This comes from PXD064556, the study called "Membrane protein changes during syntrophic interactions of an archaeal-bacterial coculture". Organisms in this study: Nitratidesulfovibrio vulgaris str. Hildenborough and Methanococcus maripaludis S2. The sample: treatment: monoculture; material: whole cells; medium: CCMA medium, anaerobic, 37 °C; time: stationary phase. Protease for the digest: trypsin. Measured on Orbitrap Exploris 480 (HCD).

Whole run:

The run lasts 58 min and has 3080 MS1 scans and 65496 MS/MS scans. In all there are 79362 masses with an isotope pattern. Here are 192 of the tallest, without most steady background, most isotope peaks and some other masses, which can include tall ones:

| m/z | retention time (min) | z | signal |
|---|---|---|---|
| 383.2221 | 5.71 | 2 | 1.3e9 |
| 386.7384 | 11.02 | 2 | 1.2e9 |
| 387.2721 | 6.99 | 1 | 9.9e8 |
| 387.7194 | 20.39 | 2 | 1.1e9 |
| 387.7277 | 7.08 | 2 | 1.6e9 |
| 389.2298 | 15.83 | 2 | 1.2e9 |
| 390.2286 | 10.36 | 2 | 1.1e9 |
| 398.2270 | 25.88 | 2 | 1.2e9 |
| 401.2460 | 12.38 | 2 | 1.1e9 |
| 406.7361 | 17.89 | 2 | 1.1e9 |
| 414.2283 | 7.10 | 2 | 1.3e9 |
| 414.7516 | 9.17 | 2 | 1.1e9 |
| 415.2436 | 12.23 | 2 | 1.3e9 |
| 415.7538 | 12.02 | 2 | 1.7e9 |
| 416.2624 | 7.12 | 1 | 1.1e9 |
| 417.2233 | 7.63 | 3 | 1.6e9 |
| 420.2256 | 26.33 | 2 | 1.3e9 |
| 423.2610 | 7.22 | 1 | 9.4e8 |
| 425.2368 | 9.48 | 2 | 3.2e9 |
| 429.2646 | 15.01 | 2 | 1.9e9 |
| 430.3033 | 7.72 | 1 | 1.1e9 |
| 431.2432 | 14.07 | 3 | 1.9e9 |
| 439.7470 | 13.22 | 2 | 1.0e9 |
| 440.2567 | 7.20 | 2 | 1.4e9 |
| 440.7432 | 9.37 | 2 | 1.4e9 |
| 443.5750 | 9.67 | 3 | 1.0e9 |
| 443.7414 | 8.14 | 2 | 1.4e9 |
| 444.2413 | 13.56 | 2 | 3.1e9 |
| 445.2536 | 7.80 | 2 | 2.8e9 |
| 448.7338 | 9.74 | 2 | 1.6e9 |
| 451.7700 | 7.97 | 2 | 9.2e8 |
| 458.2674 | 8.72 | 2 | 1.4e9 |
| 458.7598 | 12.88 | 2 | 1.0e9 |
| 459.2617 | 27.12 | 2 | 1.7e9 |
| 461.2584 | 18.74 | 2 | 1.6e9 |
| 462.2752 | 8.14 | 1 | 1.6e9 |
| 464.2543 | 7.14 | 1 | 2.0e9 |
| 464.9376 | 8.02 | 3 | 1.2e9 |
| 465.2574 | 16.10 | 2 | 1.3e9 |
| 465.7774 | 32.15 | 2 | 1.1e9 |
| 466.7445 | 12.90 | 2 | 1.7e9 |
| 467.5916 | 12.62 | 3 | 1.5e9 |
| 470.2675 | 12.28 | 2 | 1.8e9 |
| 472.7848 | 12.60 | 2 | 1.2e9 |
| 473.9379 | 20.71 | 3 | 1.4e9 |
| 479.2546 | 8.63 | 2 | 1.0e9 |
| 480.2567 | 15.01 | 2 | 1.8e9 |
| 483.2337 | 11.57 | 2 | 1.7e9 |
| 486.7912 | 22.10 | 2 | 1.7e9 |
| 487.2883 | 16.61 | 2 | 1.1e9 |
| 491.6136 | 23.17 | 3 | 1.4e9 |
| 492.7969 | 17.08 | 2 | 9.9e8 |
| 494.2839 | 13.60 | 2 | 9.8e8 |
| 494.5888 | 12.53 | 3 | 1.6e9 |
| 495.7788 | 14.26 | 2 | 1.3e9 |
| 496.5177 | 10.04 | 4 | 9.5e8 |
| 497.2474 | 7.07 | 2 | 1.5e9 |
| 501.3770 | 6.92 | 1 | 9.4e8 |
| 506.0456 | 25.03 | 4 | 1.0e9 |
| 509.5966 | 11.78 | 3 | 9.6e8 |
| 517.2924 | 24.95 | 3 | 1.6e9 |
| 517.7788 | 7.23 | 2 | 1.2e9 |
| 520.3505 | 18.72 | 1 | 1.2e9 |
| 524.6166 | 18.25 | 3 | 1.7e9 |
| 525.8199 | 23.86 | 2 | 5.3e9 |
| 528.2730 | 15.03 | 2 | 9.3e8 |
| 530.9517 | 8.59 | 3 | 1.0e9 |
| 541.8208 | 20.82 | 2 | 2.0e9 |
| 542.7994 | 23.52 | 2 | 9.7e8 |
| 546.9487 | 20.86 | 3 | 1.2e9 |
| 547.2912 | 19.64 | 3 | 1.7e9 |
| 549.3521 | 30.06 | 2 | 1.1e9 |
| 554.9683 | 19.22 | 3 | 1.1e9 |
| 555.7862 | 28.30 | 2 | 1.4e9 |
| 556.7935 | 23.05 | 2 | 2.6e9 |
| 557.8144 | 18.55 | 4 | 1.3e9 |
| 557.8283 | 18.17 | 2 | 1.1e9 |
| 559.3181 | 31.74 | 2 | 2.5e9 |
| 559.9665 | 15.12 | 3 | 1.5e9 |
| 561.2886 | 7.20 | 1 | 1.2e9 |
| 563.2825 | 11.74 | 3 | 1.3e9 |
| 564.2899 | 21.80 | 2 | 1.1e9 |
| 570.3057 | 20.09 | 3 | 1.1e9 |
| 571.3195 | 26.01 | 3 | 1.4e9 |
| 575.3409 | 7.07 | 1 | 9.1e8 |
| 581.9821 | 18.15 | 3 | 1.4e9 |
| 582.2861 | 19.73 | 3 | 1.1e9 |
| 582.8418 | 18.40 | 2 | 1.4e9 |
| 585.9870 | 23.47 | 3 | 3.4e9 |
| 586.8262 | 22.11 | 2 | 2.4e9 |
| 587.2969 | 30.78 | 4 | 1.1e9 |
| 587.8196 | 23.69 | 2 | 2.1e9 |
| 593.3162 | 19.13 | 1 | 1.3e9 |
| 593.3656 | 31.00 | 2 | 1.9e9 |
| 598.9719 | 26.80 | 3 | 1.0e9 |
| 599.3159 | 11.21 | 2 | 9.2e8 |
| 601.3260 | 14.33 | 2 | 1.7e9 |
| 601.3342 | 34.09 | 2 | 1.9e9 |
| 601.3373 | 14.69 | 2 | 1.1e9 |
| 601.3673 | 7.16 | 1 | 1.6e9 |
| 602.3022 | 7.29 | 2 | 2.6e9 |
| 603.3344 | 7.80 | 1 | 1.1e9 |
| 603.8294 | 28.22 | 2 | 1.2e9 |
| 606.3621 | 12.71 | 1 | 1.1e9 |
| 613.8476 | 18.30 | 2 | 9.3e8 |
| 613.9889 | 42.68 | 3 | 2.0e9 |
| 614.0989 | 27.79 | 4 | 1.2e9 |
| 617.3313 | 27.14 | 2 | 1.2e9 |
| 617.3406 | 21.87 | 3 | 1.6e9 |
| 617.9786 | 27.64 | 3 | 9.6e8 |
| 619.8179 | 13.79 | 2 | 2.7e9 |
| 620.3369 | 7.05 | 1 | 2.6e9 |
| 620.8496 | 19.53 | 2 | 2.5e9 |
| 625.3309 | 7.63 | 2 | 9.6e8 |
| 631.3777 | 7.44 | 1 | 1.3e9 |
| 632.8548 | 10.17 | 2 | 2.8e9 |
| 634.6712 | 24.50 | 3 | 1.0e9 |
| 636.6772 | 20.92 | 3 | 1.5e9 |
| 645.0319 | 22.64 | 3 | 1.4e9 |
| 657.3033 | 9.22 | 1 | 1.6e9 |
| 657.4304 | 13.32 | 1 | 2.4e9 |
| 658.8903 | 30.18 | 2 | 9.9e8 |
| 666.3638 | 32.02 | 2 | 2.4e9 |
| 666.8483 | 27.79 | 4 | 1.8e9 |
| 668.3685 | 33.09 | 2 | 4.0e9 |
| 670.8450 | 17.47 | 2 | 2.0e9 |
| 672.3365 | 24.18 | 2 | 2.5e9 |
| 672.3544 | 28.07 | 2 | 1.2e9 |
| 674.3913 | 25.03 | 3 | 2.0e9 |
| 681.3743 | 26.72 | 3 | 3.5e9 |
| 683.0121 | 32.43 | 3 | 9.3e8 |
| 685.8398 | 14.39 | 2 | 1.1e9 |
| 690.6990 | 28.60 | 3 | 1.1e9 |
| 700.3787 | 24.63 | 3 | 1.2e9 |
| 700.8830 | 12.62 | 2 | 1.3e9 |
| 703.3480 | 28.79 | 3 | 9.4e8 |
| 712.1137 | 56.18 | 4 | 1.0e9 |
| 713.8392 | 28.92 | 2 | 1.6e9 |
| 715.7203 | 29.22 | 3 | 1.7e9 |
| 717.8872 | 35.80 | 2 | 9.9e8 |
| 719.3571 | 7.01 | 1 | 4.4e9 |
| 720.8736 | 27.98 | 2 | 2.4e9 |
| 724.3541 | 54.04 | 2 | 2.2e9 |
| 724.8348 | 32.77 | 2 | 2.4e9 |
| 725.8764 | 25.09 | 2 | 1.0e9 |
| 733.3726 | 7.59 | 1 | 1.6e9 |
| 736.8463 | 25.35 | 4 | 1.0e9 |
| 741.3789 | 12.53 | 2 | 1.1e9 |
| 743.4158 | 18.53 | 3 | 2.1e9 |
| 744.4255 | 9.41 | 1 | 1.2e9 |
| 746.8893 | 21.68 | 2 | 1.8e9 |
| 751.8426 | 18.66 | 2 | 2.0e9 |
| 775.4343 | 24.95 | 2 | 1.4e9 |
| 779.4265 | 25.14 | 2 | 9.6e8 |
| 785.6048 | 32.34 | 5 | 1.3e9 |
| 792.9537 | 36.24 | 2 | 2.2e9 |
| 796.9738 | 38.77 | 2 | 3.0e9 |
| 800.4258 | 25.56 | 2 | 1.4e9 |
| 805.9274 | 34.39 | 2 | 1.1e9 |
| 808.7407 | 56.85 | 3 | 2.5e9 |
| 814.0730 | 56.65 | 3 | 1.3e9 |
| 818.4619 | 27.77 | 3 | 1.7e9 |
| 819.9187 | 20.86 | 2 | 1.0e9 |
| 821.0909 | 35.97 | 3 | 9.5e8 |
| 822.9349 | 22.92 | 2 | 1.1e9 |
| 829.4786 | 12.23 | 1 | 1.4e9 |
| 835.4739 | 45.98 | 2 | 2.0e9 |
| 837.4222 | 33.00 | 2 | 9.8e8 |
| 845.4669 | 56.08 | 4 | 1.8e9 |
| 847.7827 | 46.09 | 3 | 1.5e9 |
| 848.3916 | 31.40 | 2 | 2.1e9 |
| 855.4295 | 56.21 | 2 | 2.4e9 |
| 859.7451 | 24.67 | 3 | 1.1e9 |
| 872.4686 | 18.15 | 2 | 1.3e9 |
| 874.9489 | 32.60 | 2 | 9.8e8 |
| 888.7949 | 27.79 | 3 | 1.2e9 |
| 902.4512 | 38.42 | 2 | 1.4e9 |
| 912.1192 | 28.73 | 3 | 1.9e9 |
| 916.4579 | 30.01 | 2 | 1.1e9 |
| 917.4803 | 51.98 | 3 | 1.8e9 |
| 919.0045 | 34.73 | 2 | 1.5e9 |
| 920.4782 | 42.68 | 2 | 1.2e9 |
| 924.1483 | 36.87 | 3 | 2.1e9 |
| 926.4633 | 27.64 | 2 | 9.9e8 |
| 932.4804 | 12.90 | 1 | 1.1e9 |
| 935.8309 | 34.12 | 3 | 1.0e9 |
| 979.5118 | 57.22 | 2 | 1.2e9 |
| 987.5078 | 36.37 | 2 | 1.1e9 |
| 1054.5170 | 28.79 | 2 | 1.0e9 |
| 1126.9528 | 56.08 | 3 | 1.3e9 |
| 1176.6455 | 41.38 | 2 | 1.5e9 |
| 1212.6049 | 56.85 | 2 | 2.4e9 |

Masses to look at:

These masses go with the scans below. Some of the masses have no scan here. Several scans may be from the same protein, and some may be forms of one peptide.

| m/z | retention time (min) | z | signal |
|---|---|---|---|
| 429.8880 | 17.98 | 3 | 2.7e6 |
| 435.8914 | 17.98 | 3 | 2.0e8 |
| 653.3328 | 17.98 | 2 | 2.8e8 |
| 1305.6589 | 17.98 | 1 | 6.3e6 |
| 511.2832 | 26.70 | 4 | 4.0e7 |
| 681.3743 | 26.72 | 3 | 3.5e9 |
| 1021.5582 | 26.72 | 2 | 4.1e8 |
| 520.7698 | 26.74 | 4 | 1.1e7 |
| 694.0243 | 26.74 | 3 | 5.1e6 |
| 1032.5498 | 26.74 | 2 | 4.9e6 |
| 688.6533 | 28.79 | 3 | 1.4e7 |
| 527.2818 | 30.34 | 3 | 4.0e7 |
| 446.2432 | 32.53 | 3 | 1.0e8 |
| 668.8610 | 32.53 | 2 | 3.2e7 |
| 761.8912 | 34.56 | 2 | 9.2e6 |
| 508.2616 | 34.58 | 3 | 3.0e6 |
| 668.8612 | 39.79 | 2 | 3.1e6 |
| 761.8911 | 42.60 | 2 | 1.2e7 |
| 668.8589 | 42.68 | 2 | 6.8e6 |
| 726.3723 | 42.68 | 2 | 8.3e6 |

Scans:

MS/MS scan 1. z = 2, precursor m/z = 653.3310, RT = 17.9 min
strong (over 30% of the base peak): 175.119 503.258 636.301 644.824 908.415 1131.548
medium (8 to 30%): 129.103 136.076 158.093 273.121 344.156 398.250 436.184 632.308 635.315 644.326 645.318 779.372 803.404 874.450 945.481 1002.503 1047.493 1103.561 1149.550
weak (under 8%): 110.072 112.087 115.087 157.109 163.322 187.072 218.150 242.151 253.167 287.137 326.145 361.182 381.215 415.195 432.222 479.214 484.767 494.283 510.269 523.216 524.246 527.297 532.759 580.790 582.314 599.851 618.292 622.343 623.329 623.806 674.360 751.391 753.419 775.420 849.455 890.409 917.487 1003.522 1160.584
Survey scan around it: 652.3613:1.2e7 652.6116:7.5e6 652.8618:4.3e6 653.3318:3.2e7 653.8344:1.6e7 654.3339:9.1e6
Fragment ions: 175.119: y1 +R | 361.182: y3 +GE | 432.222: y4 +A | 503.258: y5 +A | 632.308: y6 +E | 779.372: y7 +F | 908.415: y8 +E | 532.759: y9(2+) +R | 242.151: b3 +GAL | 398.250: b4 +R | 527.297: b5 +E | 674.360: b6 +F | 803.404: b7 +E | 874.450: b8 +A | 945.481: b9 +A | 1002.503: b10 +G | 1131.548: b11 +E | 157.109: y1-H2O | 158.093: y1-NH3 | 287.137: y2-NH3 | 344.156: y3-NH3 | 415.195: y4-NH3 | 890.409: y8-H2O | 1047.493: y9-NH3 | 524.246: y9-NH3(2+) | 1160.584: y10-NH3 | 580.790: y10-NH3(2+) | 510.269: b5-NH3 | 917.487: a9 | 644.326: precursor-H2O(2+) | 644.824: precursor-NH3(2+) | 187.072: int. GE | 112.087: imm(R-NH3)
Call: GALREFEAAGER
Reliability: 99%
Alternative assignments: none
From: Methyl-coenzyme M reductase subunit alpha (mcrA, Q6LWZ5)

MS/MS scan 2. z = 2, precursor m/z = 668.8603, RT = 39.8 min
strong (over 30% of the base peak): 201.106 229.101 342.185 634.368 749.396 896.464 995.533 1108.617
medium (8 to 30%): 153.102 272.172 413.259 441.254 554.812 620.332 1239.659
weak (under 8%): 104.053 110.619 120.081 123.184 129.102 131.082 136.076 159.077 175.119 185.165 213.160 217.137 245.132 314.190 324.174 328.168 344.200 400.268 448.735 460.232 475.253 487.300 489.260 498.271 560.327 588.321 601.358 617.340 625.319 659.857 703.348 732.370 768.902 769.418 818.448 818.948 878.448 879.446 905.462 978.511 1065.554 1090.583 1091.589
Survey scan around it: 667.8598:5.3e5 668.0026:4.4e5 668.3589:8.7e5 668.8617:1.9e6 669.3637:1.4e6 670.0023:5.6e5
Fragment ions: 175.119: y1 +R | 272.172: y2 +P | 400.268: y3 +K | 487.300: y4 +S | 634.368: y5 +F | 749.396: y6 +D | 896.464: y7 +F | 448.735: y7(2+) | 995.533: y8 +V | 498.271: y8(2+) | 1108.617: y9 +L | 554.812: y9(2+) | 1239.659: y10 +M | 620.332: y10(2+) | 229.101: b2 +PM | 342.185: b3 +L | 441.254: b4 +V | 588.321: b5 +F | 703.348: b6 +D | 1065.554: b9 +FSK | 617.340: y5-NH3 | 732.370: y6-NH3 | 878.448: y7-H2O | 879.446: y7-NH3 | 978.511: y8-NH3 | 489.260: y8-H2O(2+) | 1091.589: y9-NH3 | 324.174: b3-H2O | 201.106: a2 | 314.190: a3 | 413.259: a4 | 560.327: a5 | 659.857: precursor-H2O(2+) | 185.165: int. LV-CO | 213.160: int. LV | 217.137: int. ML-CO | 245.132: int. ML | 344.200: int. MLV | 475.253: int. LVFD | 104.053: imm(M) | 120.081: imm(F)
Call: PMLVFDFSKPR
Reliability: 99%
Alternative assignments: none
From: Methyl-coenzyme M reductase subunit alpha (mcrA, Q6LWZ5)

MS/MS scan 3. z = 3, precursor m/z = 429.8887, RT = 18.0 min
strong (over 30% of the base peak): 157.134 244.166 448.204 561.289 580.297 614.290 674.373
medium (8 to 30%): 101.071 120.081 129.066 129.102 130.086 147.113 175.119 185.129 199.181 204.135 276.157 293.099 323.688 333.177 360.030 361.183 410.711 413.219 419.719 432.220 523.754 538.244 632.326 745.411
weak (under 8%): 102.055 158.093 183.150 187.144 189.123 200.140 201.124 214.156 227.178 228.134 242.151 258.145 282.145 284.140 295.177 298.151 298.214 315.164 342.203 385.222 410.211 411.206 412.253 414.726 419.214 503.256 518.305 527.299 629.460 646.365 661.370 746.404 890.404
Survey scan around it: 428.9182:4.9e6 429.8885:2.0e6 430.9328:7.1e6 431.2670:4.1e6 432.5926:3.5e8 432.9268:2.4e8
Compared with scan 1, the neutral mass is about 18.00 Da lighter. Recurring here: that scan's b3, b5, b6, y1, y3, y4 and y5. Moved by the same mass, divided by the ion's charge: scan 1's y6 to 614.290, y8 to 890.404, y9(2+) to 523.754.
Fragment ions: 175.119: y1 +R | 361.183: y3 +GE | 432.220: y4 +A | 503.256: y5 +A | 614.290: y6 +E[-18.0106] | 890.404: y8 +EF | 523.754: y9(2+) +R | 580.297: y10(2+) +L | 129.066: b2 +GA | 242.151: b3 +L | 527.299: b5 +RE | 674.373: b6 +F | 158.093: y1-NH3 | 419.719: b8-H2O(2+) | 101.071: a2 | 214.156: a3 | 646.365: a6 | 102.055: imm(E) | 120.081: imm(F)
Call: GALREFE[-18.0106]AAGER
Reliability: 90%
Alternative assignments: none
From: Methyl-coenzyme M reductase subunit alpha (mcrA, Q6LWZ5)

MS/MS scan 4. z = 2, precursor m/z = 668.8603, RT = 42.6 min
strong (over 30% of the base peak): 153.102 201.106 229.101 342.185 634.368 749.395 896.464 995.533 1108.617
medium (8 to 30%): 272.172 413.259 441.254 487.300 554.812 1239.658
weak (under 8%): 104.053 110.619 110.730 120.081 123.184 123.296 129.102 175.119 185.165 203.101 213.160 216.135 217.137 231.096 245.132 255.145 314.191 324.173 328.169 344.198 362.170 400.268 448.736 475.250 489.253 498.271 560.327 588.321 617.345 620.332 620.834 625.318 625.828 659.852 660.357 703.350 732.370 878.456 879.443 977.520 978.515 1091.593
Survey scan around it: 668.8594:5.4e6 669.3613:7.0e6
The same precursor as scan 2, but 3 min later. Shared peaks include scan 2's y7, y7(2+), y8, y8(2+), y9, y9(2+), y10 and y10(2+).
Fragment ions: 175.119: y1 +R | 272.172: y2 +P | 400.268: y3 +K | 487.300: y4 +S | 634.368: y5 +F | 749.395: y6 +D | 896.464: y7 +F | 448.736: y7(2+) | 995.533: y8 +V | 498.271: y8(2+) | 1108.617: y9 +L | 554.812: y9(2+) | 1239.658: y10 +M | 620.332: y10(2+) | 229.101: b2 +PM | 342.185: b3 +L | 441.254: b4 +V | 588.321: b5 +F | 703.350: b6 +D | 255.145: y2-NH3 | 617.345: y5-NH3 | 732.370: y6-NH3 | 878.456: y7-H2O | 879.443: y7-NH3 | 977.520: y8-H2O | 978.515: y8-NH3 | 1091.593: y9-NH3 | 324.173: b3-H2O | 201.106: a2 | 314.191: a3 | 413.259: a4 | 560.327: a5 | 659.852: precursor-H2O(2+) | 185.165: int. LV-CO | 213.160: int. LV | 216.135: int. SK | 217.137: int. ML-CO | 245.132: int. ML | 362.170: int. VFD | 104.053: imm(M) | 120.081: imm(F) | 620.834: y10(2+) M+1 | 660.357: precursor-H2O(2+) M+1
Call: PMLVFDFSKPR
Reliability: 99%
Alternative assignments: none
From: Methyl-coenzyme M reductase subunit alpha (mcrA, Q6LWZ5)

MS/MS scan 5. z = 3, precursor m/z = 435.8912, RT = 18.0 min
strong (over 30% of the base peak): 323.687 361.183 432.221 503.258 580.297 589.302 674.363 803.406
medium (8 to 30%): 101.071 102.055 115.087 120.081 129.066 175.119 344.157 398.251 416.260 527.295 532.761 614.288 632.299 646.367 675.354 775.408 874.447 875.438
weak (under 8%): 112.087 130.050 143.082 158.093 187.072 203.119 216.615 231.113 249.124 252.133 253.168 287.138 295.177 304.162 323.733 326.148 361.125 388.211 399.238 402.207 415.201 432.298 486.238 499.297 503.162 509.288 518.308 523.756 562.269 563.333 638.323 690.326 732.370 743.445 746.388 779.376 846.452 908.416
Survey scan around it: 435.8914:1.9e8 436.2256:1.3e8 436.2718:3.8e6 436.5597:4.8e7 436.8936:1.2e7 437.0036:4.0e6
Same neutral mass as scan 1, in a different charge state and at about the same time. Recurring here: that scan's y1, y3, y4, y5, y6, y7, y8 and y9(2+).
Fragment ions: 175.119: y1 +R | 304.162: y2 +E | 361.183: y3 +G | 432.221: y4 +A | 216.615: y4(2+) | 503.258: y5 +A | 252.133: y5(2+) | 632.299: y6 +E | 779.376: y7 +F | 908.416: y8 +E | 532.761: y9(2+) +R | 589.302: y10(2+) +L | 129.066: b2 +GA | 398.251: b4 +LR | 527.295: b5 +E | 674.363: b6 +F | 803.406: b7 +E | 402.207: b7(2+) | 874.447: b8 +A | 158.093: y1-NH3 | 287.138: y2-NH3 | 344.157: y3-NH3 | 614.288: y6-H2O | 523.756: y9-H2O(2+) | 580.297: y10-H2O(2+) | 509.288: b5-H2O | 101.071: a2 | 499.297: a5 | 646.367: a6 | 775.408: a7 | 846.452: a8 | 115.087: int. AA-CO | 143.082: int. AA | 187.072: int. GE | 399.238: int. LRE | 102.055: imm(E) | 112.087: imm(R-NH3) | 120.081: imm(F)
Call: GALREFEAAGER
Reliability: 99%
Alternative assignments: none
From: Methyl-coenzyme M reductase subunit alpha (mcrA, Q6LWZ5)

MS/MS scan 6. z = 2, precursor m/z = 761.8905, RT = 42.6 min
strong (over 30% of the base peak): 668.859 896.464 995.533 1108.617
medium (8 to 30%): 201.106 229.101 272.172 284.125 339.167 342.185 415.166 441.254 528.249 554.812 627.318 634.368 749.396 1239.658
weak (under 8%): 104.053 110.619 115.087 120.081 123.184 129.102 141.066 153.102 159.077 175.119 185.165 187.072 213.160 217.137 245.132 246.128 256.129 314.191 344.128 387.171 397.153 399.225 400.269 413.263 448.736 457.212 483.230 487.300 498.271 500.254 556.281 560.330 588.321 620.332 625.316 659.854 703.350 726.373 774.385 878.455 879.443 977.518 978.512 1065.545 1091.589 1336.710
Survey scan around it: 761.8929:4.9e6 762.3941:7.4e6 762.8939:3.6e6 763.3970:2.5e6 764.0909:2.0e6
Relative to scan 2, the neutral mass is about 186.06 Da heavier. Shared peaks include that scan's y7, y7(2+), y8, y8(2+), y9, y9(2+), y10 and y10(2+). Shifted by that mass: scan 2's b2 to 415.166 (b4 here), b3 to 528.249 (b5 here), b4 to 627.318 (b6 here), b5 to 774.385 (b7 here).
Fragment ions: 175.119: y1 +R | 272.172: y2 +P | 400.269: y3 +K | 487.300: y4 +S | 634.368: y5 +F | 749.396: y6 +D | 896.464: y7 +F | 448.736: y7(2+) | 995.533: y8 +V | 498.271: y8(2+) | 1108.617: y9 +L | 554.812: y9(2+) | 1239.658: y10 +M | 620.332: y10(2+) | 1336.710: y11 +P | 668.859: y11(2+) | 726.373: y12(2+) +D | 187.072: b2 +AD | 284.125: b3 +P | 415.166: b4 +M | 528.249: b5 +L | 627.318: b6 +V | 774.385: b7 +F | 878.455: y7-H2O | 879.443: y7-NH3 | 977.518: y8-H2O | 978.512: y8-NH3 | 1091.589: y9-NH3 | 659.854: y11-H2O(2+) | 397.153: b4-H2O | 159.077: a2 | 256.129: a3 | 387.171: a4 | 500.254: a5 | 185.165: int. LV-CO | 201.106: int. PM-CO | 213.160: int. LV | 217.137: int. ML-CO | 229.101: int. PM | 245.132: int. ML | 342.185: int. PML | 344.128: int. DPM | 441.254: int. PMLV | 457.212: int. DPML | 588.321: int. PMLVF | 703.350: int. PMLVFD | 104.053: imm(M) | 120.081: imm(F)
Call: ADPMLVFDFSKPR
Reliability: 99%
Alternative assignments: none
From: Methyl-coenzyme M reductase subunit alpha (mcrA, Q6LWZ5)

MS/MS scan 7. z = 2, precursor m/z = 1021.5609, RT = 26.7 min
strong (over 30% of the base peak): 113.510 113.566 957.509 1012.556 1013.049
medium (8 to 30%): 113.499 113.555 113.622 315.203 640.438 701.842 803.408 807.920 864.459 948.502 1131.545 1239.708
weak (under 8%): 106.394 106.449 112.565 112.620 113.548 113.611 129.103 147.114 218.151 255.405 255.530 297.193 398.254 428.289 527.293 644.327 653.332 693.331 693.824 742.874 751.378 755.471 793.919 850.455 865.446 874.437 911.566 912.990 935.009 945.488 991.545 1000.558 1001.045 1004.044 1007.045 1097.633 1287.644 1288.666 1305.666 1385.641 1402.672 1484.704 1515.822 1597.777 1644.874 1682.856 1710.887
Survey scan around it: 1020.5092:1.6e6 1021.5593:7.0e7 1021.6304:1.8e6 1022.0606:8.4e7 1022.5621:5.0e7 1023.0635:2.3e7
Compared with scan 5, this peptide measures about 736.46 Da heavier. Shared peaks include that scan's b4, b5, b7 and b8. Shifted by that mass: that scan's y1 to 911.566 (y8 here), y3 to 1097.633 (y10 here), y5 to 1239.708 (y12 here), y7 to 1515.822 (y14 here), y8 to 1644.874 (y15 here).
Fragment ions: 147.114: y1 +K | 218.151: y2 +A | 315.203: y3 +P | 428.289: y4 +L | 640.438: y6 +VI | 755.471: y7 +D | 911.566: y8 +R | 1097.633: y10 +GE | 1239.708: y12 +AA | 1515.822: y14 +FE | 1644.874: y15 +E | 398.254: b4 | 527.293: b5 +E | 803.408: b7 +FE | 874.437: b8 +A | 945.488: b9 +A | 1131.545: b11 +GE | 1287.644: b12 +R | 644.327: b12(2+) | 1402.672: b13 +D | 701.842: b13(2+) | 751.378: b14(2+) +V | 807.920: b15(2+) +I | 864.459: b16(2+) +L | 912.990: b17(2+) +P | 948.502: b18(2+) +A | 129.103: y1-H2O | 297.193: y3-H2O | 1385.641: b13-NH3 | 693.331: b13-NH3(2+) | 1484.704: b14-NH3 | 742.874: b14-NH3(2+) | 1597.777: b15-NH3 | 1710.887: b16-NH3 | 1012.556: precursor-H2O(2+) | 1013.049: precursor-NH3(2+)
Call: GALREFEAAGERDVILPAK
Reliability: 99%
Alternative assignments: none
From: Methyl-coenzyme M reductase subunit alpha (mcrA, Q6LWZ5)

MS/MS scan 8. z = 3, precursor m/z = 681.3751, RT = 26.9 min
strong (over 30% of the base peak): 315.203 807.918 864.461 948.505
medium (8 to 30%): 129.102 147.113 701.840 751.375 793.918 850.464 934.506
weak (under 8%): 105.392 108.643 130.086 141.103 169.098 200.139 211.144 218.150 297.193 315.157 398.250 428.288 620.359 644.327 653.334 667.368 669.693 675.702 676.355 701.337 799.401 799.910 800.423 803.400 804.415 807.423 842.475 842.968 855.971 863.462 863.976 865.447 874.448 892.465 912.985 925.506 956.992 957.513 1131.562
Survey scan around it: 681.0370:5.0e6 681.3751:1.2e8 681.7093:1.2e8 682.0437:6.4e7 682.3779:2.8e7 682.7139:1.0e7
Same neutral mass as scan 7, at another charge and at about the same time. The peaks in common include scan 7's b15(2+), b16(2+), b17(2+), b18(2+), y1, y2, y3 and y4.
Fragment ions: 147.113: y1 +K | 218.150: y2 +A | 315.203: y3 +P | 428.288: y4 +L | 620.359: y12(2+) | 398.250: b4 | 803.400: b7 +EFE | 874.448: b8 +A | 644.327: b12(2+) | 701.840: b13(2+) +D | 751.375: b14(2+) +V | 807.918: b15(2+) +I | 864.461: b16(2+) +L | 912.985: b17(2+) +P | 948.505: b18(2+) +A | 129.102: y1-H2O | 130.086: y1-NH3 | 200.139: y2-H2O | 297.193: y3-H2O | 892.465: y16-NH3(2+) | 799.401: b15-NH3(2+) | 675.702: precursor-NH3(3+) | 141.103: int. PA-CO | 169.098: int. PA | 211.144: int. LP
Call: GALREFEAAGERDVILPAK
Reliability: 99%
Alternative assignments: none
From: Methyl-coenzyme M reductase subunit alpha (mcrA, Q6LWZ5)

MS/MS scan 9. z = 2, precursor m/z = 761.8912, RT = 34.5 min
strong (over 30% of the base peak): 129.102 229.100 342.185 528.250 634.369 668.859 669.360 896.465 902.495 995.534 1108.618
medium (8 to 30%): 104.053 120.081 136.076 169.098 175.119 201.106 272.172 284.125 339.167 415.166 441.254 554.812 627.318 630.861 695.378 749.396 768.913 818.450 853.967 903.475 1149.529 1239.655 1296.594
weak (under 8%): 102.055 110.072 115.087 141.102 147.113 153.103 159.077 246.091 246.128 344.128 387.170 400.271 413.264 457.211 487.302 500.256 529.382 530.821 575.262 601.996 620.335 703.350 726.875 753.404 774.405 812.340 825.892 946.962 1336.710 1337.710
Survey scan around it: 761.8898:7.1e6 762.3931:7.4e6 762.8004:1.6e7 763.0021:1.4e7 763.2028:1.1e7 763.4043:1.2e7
Same precursor as scan 6, but 8 min earlier. The peaks in common include scan 6's y7, y8, y9, y9(2+), y10, y10(2+), y11 and y11(2+).
Fragment ions: 175.119: y1 +R | 272.172: y2 +P | 400.271: y3 +K | 487.302: y4 +S | 634.369: y5 +F | 749.396: y6 +D | 896.465: y7 +F | 995.534: y8 +V | 1108.618: y9 +L | 554.812: y9(2+) | 1239.655: y10 +M | 620.335: y10(2+) | 1336.710: y11 +P | 668.859: y11(2+) | 284.125: b3 +ADP | 415.166: b4 +M | 528.250: b5 +L | 627.318: b6 +V | 159.077: a2 | 387.170: a4 | 500.256: a5 | 201.106: int. PM-CO | 229.100: int. PM | 342.185: int. PML | 344.128: int. DPM | 441.254: int. PMLV | 457.211: int. DPML | 703.350: int. PMLVFD | 104.053: imm(M) | 120.081: imm(F) | 669.360: y11(2+) M+1 | 1337.710: y11 M+1
Call: ADPMLVFDFSKPR
Reliability: 99%
Alternative assignments: none
From: Methyl-coenzyme M reductase subunit alpha (mcrA, Q6LWZ5)

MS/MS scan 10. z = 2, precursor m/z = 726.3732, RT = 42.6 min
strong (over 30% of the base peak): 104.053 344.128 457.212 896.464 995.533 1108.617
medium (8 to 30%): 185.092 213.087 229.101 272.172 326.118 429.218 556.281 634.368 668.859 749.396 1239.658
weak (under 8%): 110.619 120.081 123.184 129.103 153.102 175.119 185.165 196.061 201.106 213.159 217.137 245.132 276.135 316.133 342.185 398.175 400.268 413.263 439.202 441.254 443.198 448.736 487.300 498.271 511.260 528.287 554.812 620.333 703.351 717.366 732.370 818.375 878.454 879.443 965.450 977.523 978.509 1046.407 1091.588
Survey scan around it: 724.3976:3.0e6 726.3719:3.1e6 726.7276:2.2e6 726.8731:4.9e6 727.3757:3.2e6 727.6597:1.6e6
Against scan 6, the neutral mass is about 71.03 Da lighter. Shared peaks include that scan's y7(2+), y8, y8(2+), y9, y9(2+), y10, y10(2+) and y11(2+). Shifted by that mass: scan 6's b3 to 213.087 (b2 here), b4 to 344.128 (b3 here), b5 to 457.212 (b4 here), b6 to 556.281 (b5 here), b7 to 703.351 (b6 here).
Fragment ions: 175.119: y1 +R | 272.172: y2 +P | 400.268: y3 +K | 487.300: y4 +S | 634.368: y5 +F | 749.396: y6 +D | 896.464: y7 +F | 448.736: y7(2+) | 995.533: y8 +V | 498.271: y8(2+) | 1108.617: y9 +L | 554.812: y9(2+) | 1239.658: y10 +M | 620.333: y10(2+) | 668.859: y11(2+) +P | 213.087: b2 +DP | 344.128: b3 +M | 457.212: b4 +L | 556.281: b5 +V | 703.351: b6 +F | 818.375: b7 +D | 965.450: b8 +F | 732.370: y6-NH3 | 878.454: y7-H2O | 879.443: y7-NH3 | 977.523: y8-H2O | 978.509: y8-NH3 | 1091.588: y9-NH3 | 326.118: b3-H2O | 439.202: b4-H2O | 185.092: a2 | 316.133: a3 | 429.218: a4 | 528.287: a5 | 717.366: precursor-H2O(2+) | 185.165: int. LV-CO | 201.106: int. PM-CO | 213.159: int. LV | 217.137: int. ML-CO | 229.101: int. PM | 245.132: int. ML | 342.185: int. PML | 441.254: int. PMLV | 104.053: imm(M) | 120.081: imm(F)
Call: DPMLVFDFSKPR
Reliability: 99%
Alternative assignments: none
From: Methyl-coenzyme M reductase subunit alpha (mcrA, Q6LWZ5)

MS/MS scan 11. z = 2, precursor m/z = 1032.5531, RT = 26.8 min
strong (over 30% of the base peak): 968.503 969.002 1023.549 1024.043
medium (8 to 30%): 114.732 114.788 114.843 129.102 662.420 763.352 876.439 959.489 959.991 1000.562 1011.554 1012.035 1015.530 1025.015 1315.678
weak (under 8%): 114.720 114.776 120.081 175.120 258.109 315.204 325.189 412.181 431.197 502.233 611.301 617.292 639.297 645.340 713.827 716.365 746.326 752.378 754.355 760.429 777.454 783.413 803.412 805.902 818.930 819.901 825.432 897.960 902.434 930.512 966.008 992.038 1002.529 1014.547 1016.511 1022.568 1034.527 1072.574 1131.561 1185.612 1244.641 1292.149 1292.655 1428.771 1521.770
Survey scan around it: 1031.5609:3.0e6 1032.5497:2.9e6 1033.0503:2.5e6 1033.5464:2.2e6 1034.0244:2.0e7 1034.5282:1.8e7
Fragment ions: -
Call: unassigned

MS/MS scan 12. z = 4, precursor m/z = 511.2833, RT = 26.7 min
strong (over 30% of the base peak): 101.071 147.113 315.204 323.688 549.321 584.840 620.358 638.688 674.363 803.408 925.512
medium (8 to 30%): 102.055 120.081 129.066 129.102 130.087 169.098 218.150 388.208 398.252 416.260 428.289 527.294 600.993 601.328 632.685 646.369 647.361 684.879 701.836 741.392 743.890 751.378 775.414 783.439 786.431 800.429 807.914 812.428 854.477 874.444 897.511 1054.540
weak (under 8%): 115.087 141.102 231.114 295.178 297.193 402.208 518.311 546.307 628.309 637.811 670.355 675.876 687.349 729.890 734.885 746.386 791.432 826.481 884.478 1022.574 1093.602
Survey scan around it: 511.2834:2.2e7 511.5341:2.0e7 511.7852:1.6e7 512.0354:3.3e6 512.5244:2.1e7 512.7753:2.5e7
Same neutral mass as scan 8, in a different charge state and at about the same time. Recurring here: scan 8's b13(2+), b14(2+), b15(2+), y1, y2, y3, y4 and y12(2+).
Fragment ions: 147.113: y1 +K | 218.150: y2 +A | 315.204: y3 +P | 428.289: y4 +L | 549.321: y10(2+) | 584.840: y11(2+) +A | 620.358: y12(2+) +A | 684.879: y13(2+) +E | 600.993: y16(3+) +REF | 638.688: y17(3+) +L | 129.066: b2 +GA | 398.252: b4 +LR | 527.294: b5 +E | 674.363: b6 +F | 803.408: b7 +E | 402.208: b7(2+) | 874.444: b8 +A | 701.836: b13(2+) | 751.378: b14(2+) +V | 807.914: b15(2+) +I | 129.102: y1-H2O | 130.087: y1-NH3 | 297.193: y3-H2O | 675.876: y13-H2O(2+) | 101.071: a2 | 646.369: a6 | 775.414: a7 | 141.102: int. PA-CO | 169.098: int. PA | 546.307: int. LREF | 102.055: imm(E) | 120.081: imm(F) | 601.328: y16(3+) M+1
Call: GALREFEAAGERDVILPAK
Reliability: 99%
Alternative assignments: none
From: Methyl-coenzyme M reductase subunit alpha (mcrA, Q6LWZ5)

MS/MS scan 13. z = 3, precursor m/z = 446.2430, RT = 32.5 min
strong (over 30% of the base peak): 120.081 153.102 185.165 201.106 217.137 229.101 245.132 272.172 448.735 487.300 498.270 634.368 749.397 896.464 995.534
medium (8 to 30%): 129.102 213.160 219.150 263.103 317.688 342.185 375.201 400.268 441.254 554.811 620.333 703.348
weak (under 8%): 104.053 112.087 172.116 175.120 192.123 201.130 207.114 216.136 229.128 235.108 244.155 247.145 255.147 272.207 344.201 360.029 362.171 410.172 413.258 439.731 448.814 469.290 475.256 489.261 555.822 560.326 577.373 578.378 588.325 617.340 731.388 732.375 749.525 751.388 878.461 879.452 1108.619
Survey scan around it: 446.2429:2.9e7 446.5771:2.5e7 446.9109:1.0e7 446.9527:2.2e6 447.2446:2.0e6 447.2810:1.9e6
The same neutral mass as scan 2, at another charge, but 7 min earlier. The peaks in common include that scan's y6, y7, y7(2+), y8, y8(2+), y9, y9(2+) and y10(2+).
Fragment ions: 175.120: y1 +R | 272.172: y2 +P | 400.268: y3 +K | 487.300: y4 +S | 244.155: y4(2+) | 634.368: y5 +F | 317.688: y5(2+) | 749.397: y6 +D | 375.201: y6(2+) | 896.464: y7 +F | 448.735: y7(2+) | 995.534: y8 +V | 498.270: y8(2+) | 1108.619: y9 +L | 554.811: y9(2+) | 620.333: y10(2+) +M | 229.101: b2 +PM | 342.185: b3 +L | 441.254: b4 +V | 588.325: b5 +F | 703.348: b6 +D | 255.147: y2-NH3 | 192.123: y3-NH3(2+) | 469.290: y4-H2O | 617.340: y5-NH3 | 731.388: y6-H2O | 732.375: y6-NH3 | 878.461: y7-H2O | 439.731: y7-H2O(2+) | 489.261: y8-H2O(2+) | 201.106: a2 | 413.258: a4 | 560.326: a5 | 185.165: int. LV-CO | 207.114: int. FS-CO | 213.160: int. LV | 216.136: int. SK | 217.137: int. ML-CO | 219.150: int. VF-CO | 235.108: int. FS | 245.132: int. ML | 247.145: int. VF | 263.103: int. FD | 344.201: int. MLV | 362.171: int. VFD | 410.172: int. FDF | 475.256: int. LVFD | 104.053: imm(M) | 112.087: imm(R-NH3) | 120.081: imm(F)
Call: PMLVFDFSKPR
Reliability: 99%
Alternative assignments: none
From: Methyl-coenzyme M reductase subunit alpha (mcrA, Q6LWZ5)

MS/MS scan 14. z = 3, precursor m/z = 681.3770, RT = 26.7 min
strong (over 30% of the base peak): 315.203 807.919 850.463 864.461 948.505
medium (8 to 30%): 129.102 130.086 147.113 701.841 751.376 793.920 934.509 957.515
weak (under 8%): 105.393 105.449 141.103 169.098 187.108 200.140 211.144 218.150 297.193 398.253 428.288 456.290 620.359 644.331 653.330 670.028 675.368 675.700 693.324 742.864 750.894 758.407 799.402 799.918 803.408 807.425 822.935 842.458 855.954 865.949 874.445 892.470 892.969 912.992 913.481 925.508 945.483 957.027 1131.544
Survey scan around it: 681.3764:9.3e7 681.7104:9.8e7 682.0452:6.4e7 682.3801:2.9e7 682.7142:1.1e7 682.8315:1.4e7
Same neutral mass as scan 7, in a different charge state and at about the same time. The peaks in common include scan 7's b15(2+), b16(2+), b17(2+), b18(2+), y1, y2, y3 and y4.
Fragment ions: 147.113: y1 +K | 218.150: y2 +A | 315.203: y3 +P | 428.288: y4 +L | 456.290: y8(2+) | 620.359: y12(2+) | 822.935: y15(2+) +EFE | 398.253: b4 | 803.408: b7 +EFE | 874.445: b8 +A | 945.483: b9 +A | 1131.544: b11 +GE | 644.331: b12(2+) +R | 701.841: b13(2+) +D | 751.376: b14(2+) +V | 807.919: b15(2+) +I | 864.461: b16(2+) +L | 912.992: b17(2+) +P | 948.505: b18(2+) +A | 129.102: y1-H2O | 130.086: y1-NH3 | 200.140: y2-H2O | 297.193: y3-H2O | 892.470: y16-NH3(2+) | 693.324: b13-NH3(2+) | 742.864: b14-NH3(2+) | 799.402: b15-NH3(2+) | 855.954: b16-NH3(2+) | 675.368: precursor-H2O(3+) | 675.700: precursor-NH3(3+) | 141.103: int. PA-CO | 169.098: int. PA | 211.144: int. LP | 892.969: y16-NH3(2+) M+1
Call: GALREFEAAGERDVILPAK
Reliability: 99%
Alternative assignments: none
From: Methyl-coenzyme M reductase subunit alpha (mcrA, Q6LWZ5)

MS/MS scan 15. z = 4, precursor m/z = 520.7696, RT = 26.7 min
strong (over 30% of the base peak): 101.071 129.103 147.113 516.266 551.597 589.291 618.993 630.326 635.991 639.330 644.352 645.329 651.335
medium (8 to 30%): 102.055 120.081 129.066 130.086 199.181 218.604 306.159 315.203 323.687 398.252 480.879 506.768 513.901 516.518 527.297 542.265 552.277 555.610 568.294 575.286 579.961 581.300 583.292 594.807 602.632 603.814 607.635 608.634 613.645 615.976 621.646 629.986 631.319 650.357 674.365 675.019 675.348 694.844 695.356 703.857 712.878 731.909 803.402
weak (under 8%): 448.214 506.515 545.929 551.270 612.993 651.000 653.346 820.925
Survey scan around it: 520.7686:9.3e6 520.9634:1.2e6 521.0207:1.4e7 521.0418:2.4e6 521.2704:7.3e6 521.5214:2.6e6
Against scan 14, this peptide measures about 37.94 Da heavier. The peaks in common include scan 14's b4, b7, y1 and y3. Moved by the same mass, divided by the ion's charge: that scan's y12(2+) to 639.330.
Fragment ions: 147.113: y1 +K | 315.203: y3 +PA | 568.294: y10(2+) | 603.814: y11(2+) +A | 639.330: y12(2+) +A | 703.857: y13(2+) +E | 613.645: y16(3+) +REF | 651.335: y17(3+) +L | 675.019: y18(3+) +A | 506.515: y18(4+) | 129.066: b2 +GA | 398.252: b4 +LR | 527.297: b5 +E | 674.365: b6 +F | 803.402: b7 +E | 480.879: b13(3+) | 513.901: b14(3+) +V | 551.597: b15(3+) +I | 589.291: b16(3+) +L | 621.646: b17(3+) +P | 645.329: b18(3+) +A | 129.103: y1-H2O | 130.086: y1-NH3 | 594.807: y11-H2O(2+) | 630.326: y12-H2O(2+) | 694.844: y13-H2O(2+) | 101.071: a2 | 516.266: precursor-H2O(4+) | 516.518: precursor-NH3(4+) | 102.055: imm(E) | 120.081: imm(F) | 506.768: y18(4+) M+1 | 675.348: y18(3+) M+1
Call: GALREFEAAGERDVILPAK, carrying a calcium ion in place of two protons (+37.947 Da) at an undetermined site
Reliability: 90%
Alternative assignments: none
From: Methyl-coenzyme M reductase subunit alpha (mcrA, Q6LWZ5)

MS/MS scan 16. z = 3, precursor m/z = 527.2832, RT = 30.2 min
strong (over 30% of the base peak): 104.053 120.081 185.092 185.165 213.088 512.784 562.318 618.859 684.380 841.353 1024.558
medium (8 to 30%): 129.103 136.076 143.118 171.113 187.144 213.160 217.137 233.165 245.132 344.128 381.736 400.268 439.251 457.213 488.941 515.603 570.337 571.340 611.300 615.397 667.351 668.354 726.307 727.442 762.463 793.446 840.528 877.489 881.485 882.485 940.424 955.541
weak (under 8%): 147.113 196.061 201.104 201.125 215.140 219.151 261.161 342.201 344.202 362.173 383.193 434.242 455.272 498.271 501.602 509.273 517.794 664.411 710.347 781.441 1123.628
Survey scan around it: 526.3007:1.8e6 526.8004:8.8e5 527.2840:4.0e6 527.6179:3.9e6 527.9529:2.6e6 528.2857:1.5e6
Against scan 10, this peptide measures about 128.10 Da heavier. Recurring here: scan 10's b2, b3 and b4. Shifted by that mass: that scan's y2 to 400.268 (y3 here), y4 to 615.397 (y5 here), y5 to 762.463 (y6 here), y6 to 877.489 (y7 here), y7 to 1024.558 (y8 here).
Fragment ions: 147.113: y1 +K | 400.268: y3 +PR | 615.397: y5 +SK | 762.463: y6 +F | 381.736: y6(2+) | 877.489: y7 +D | 439.251: y7(2+) | 1024.558: y8 +F | 512.784: y8(2+) | 1123.628: y9 +V | 562.318: y9(2+) | 618.859: y10(2+) +L | 684.380: y11(2+) +M | 488.941: y12(3+) +P | 213.088: b2 +DP | 344.128: b3 +M | 457.213: b4 +L | 129.103: y1-H2O | 185.092: a2 | 185.165: int. LV-CO | 213.160: int. LV | 217.137: int. ML-CO | 245.132: int. ML | 344.202: int. MLV | 362.173: int. VFD | 104.053: imm(M) | 120.081: imm(F)
Call: DPMLVFDFSKPRK
Reliability: 99%
Alternative assignments: none
From: Methyl-coenzyme M reductase subunit alpha (mcrA, Q6LWZ5)

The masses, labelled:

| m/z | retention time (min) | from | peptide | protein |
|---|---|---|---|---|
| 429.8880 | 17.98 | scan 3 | GALREFE[-18.0106]AAGER | mcrA |
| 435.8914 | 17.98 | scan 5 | GALREFEAAGER | mcrA |
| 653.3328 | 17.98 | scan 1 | GALREFEAAGER | mcrA |
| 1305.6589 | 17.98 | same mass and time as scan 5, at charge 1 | GALREFEAAGER | mcrA |
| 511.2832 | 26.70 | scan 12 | GALREFEAAGERDVILPAK | mcrA |
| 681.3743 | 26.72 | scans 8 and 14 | GALREFEAAGERDVILPAK | mcrA |
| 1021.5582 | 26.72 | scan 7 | GALREFEAAGERDVILPAK | mcrA |
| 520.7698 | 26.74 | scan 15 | GALREFEAAGERDVILPAK plus a calcium ion in place of two protons (+37.947 Da), site not determined | mcrA |
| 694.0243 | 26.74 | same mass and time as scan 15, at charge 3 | GALREFEAAGERDVILPAK, carrying a calcium ion in place of two protons (+37.947 Da) at an undetermined site | mcrA |
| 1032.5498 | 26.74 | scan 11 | unknown | - |
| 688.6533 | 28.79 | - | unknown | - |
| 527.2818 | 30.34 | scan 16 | DPMLVFDFSKPRK | mcrA |
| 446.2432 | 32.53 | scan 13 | PMLVFDFSKPR | mcrA |
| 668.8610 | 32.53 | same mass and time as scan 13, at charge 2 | PMLVFDFSKPR | mcrA |
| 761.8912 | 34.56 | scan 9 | ADPMLVFDFSKPR | mcrA |
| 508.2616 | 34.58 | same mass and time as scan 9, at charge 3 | ADPMLVFDFSKPR | mcrA |
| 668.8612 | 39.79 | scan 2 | PMLVFDFSKPR | mcrA |
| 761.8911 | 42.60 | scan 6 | ADPMLVFDFSKPR | mcrA |
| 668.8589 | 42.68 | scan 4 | PMLVFDFSKPR | mcrA |
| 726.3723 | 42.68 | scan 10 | DPMLVFDFSKPR | mcrA |

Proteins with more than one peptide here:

- Scans 1, 2, 3, 4, 5, 6, 7, 8, 9, 10, 12, 13, 14, 15 and 16: 6 peptides of Methyl-coenzyme M reductase subunit alpha (mcrA, Q6LWZ5). These scans cover residues 517-530 and 535-553 of its 553 residues.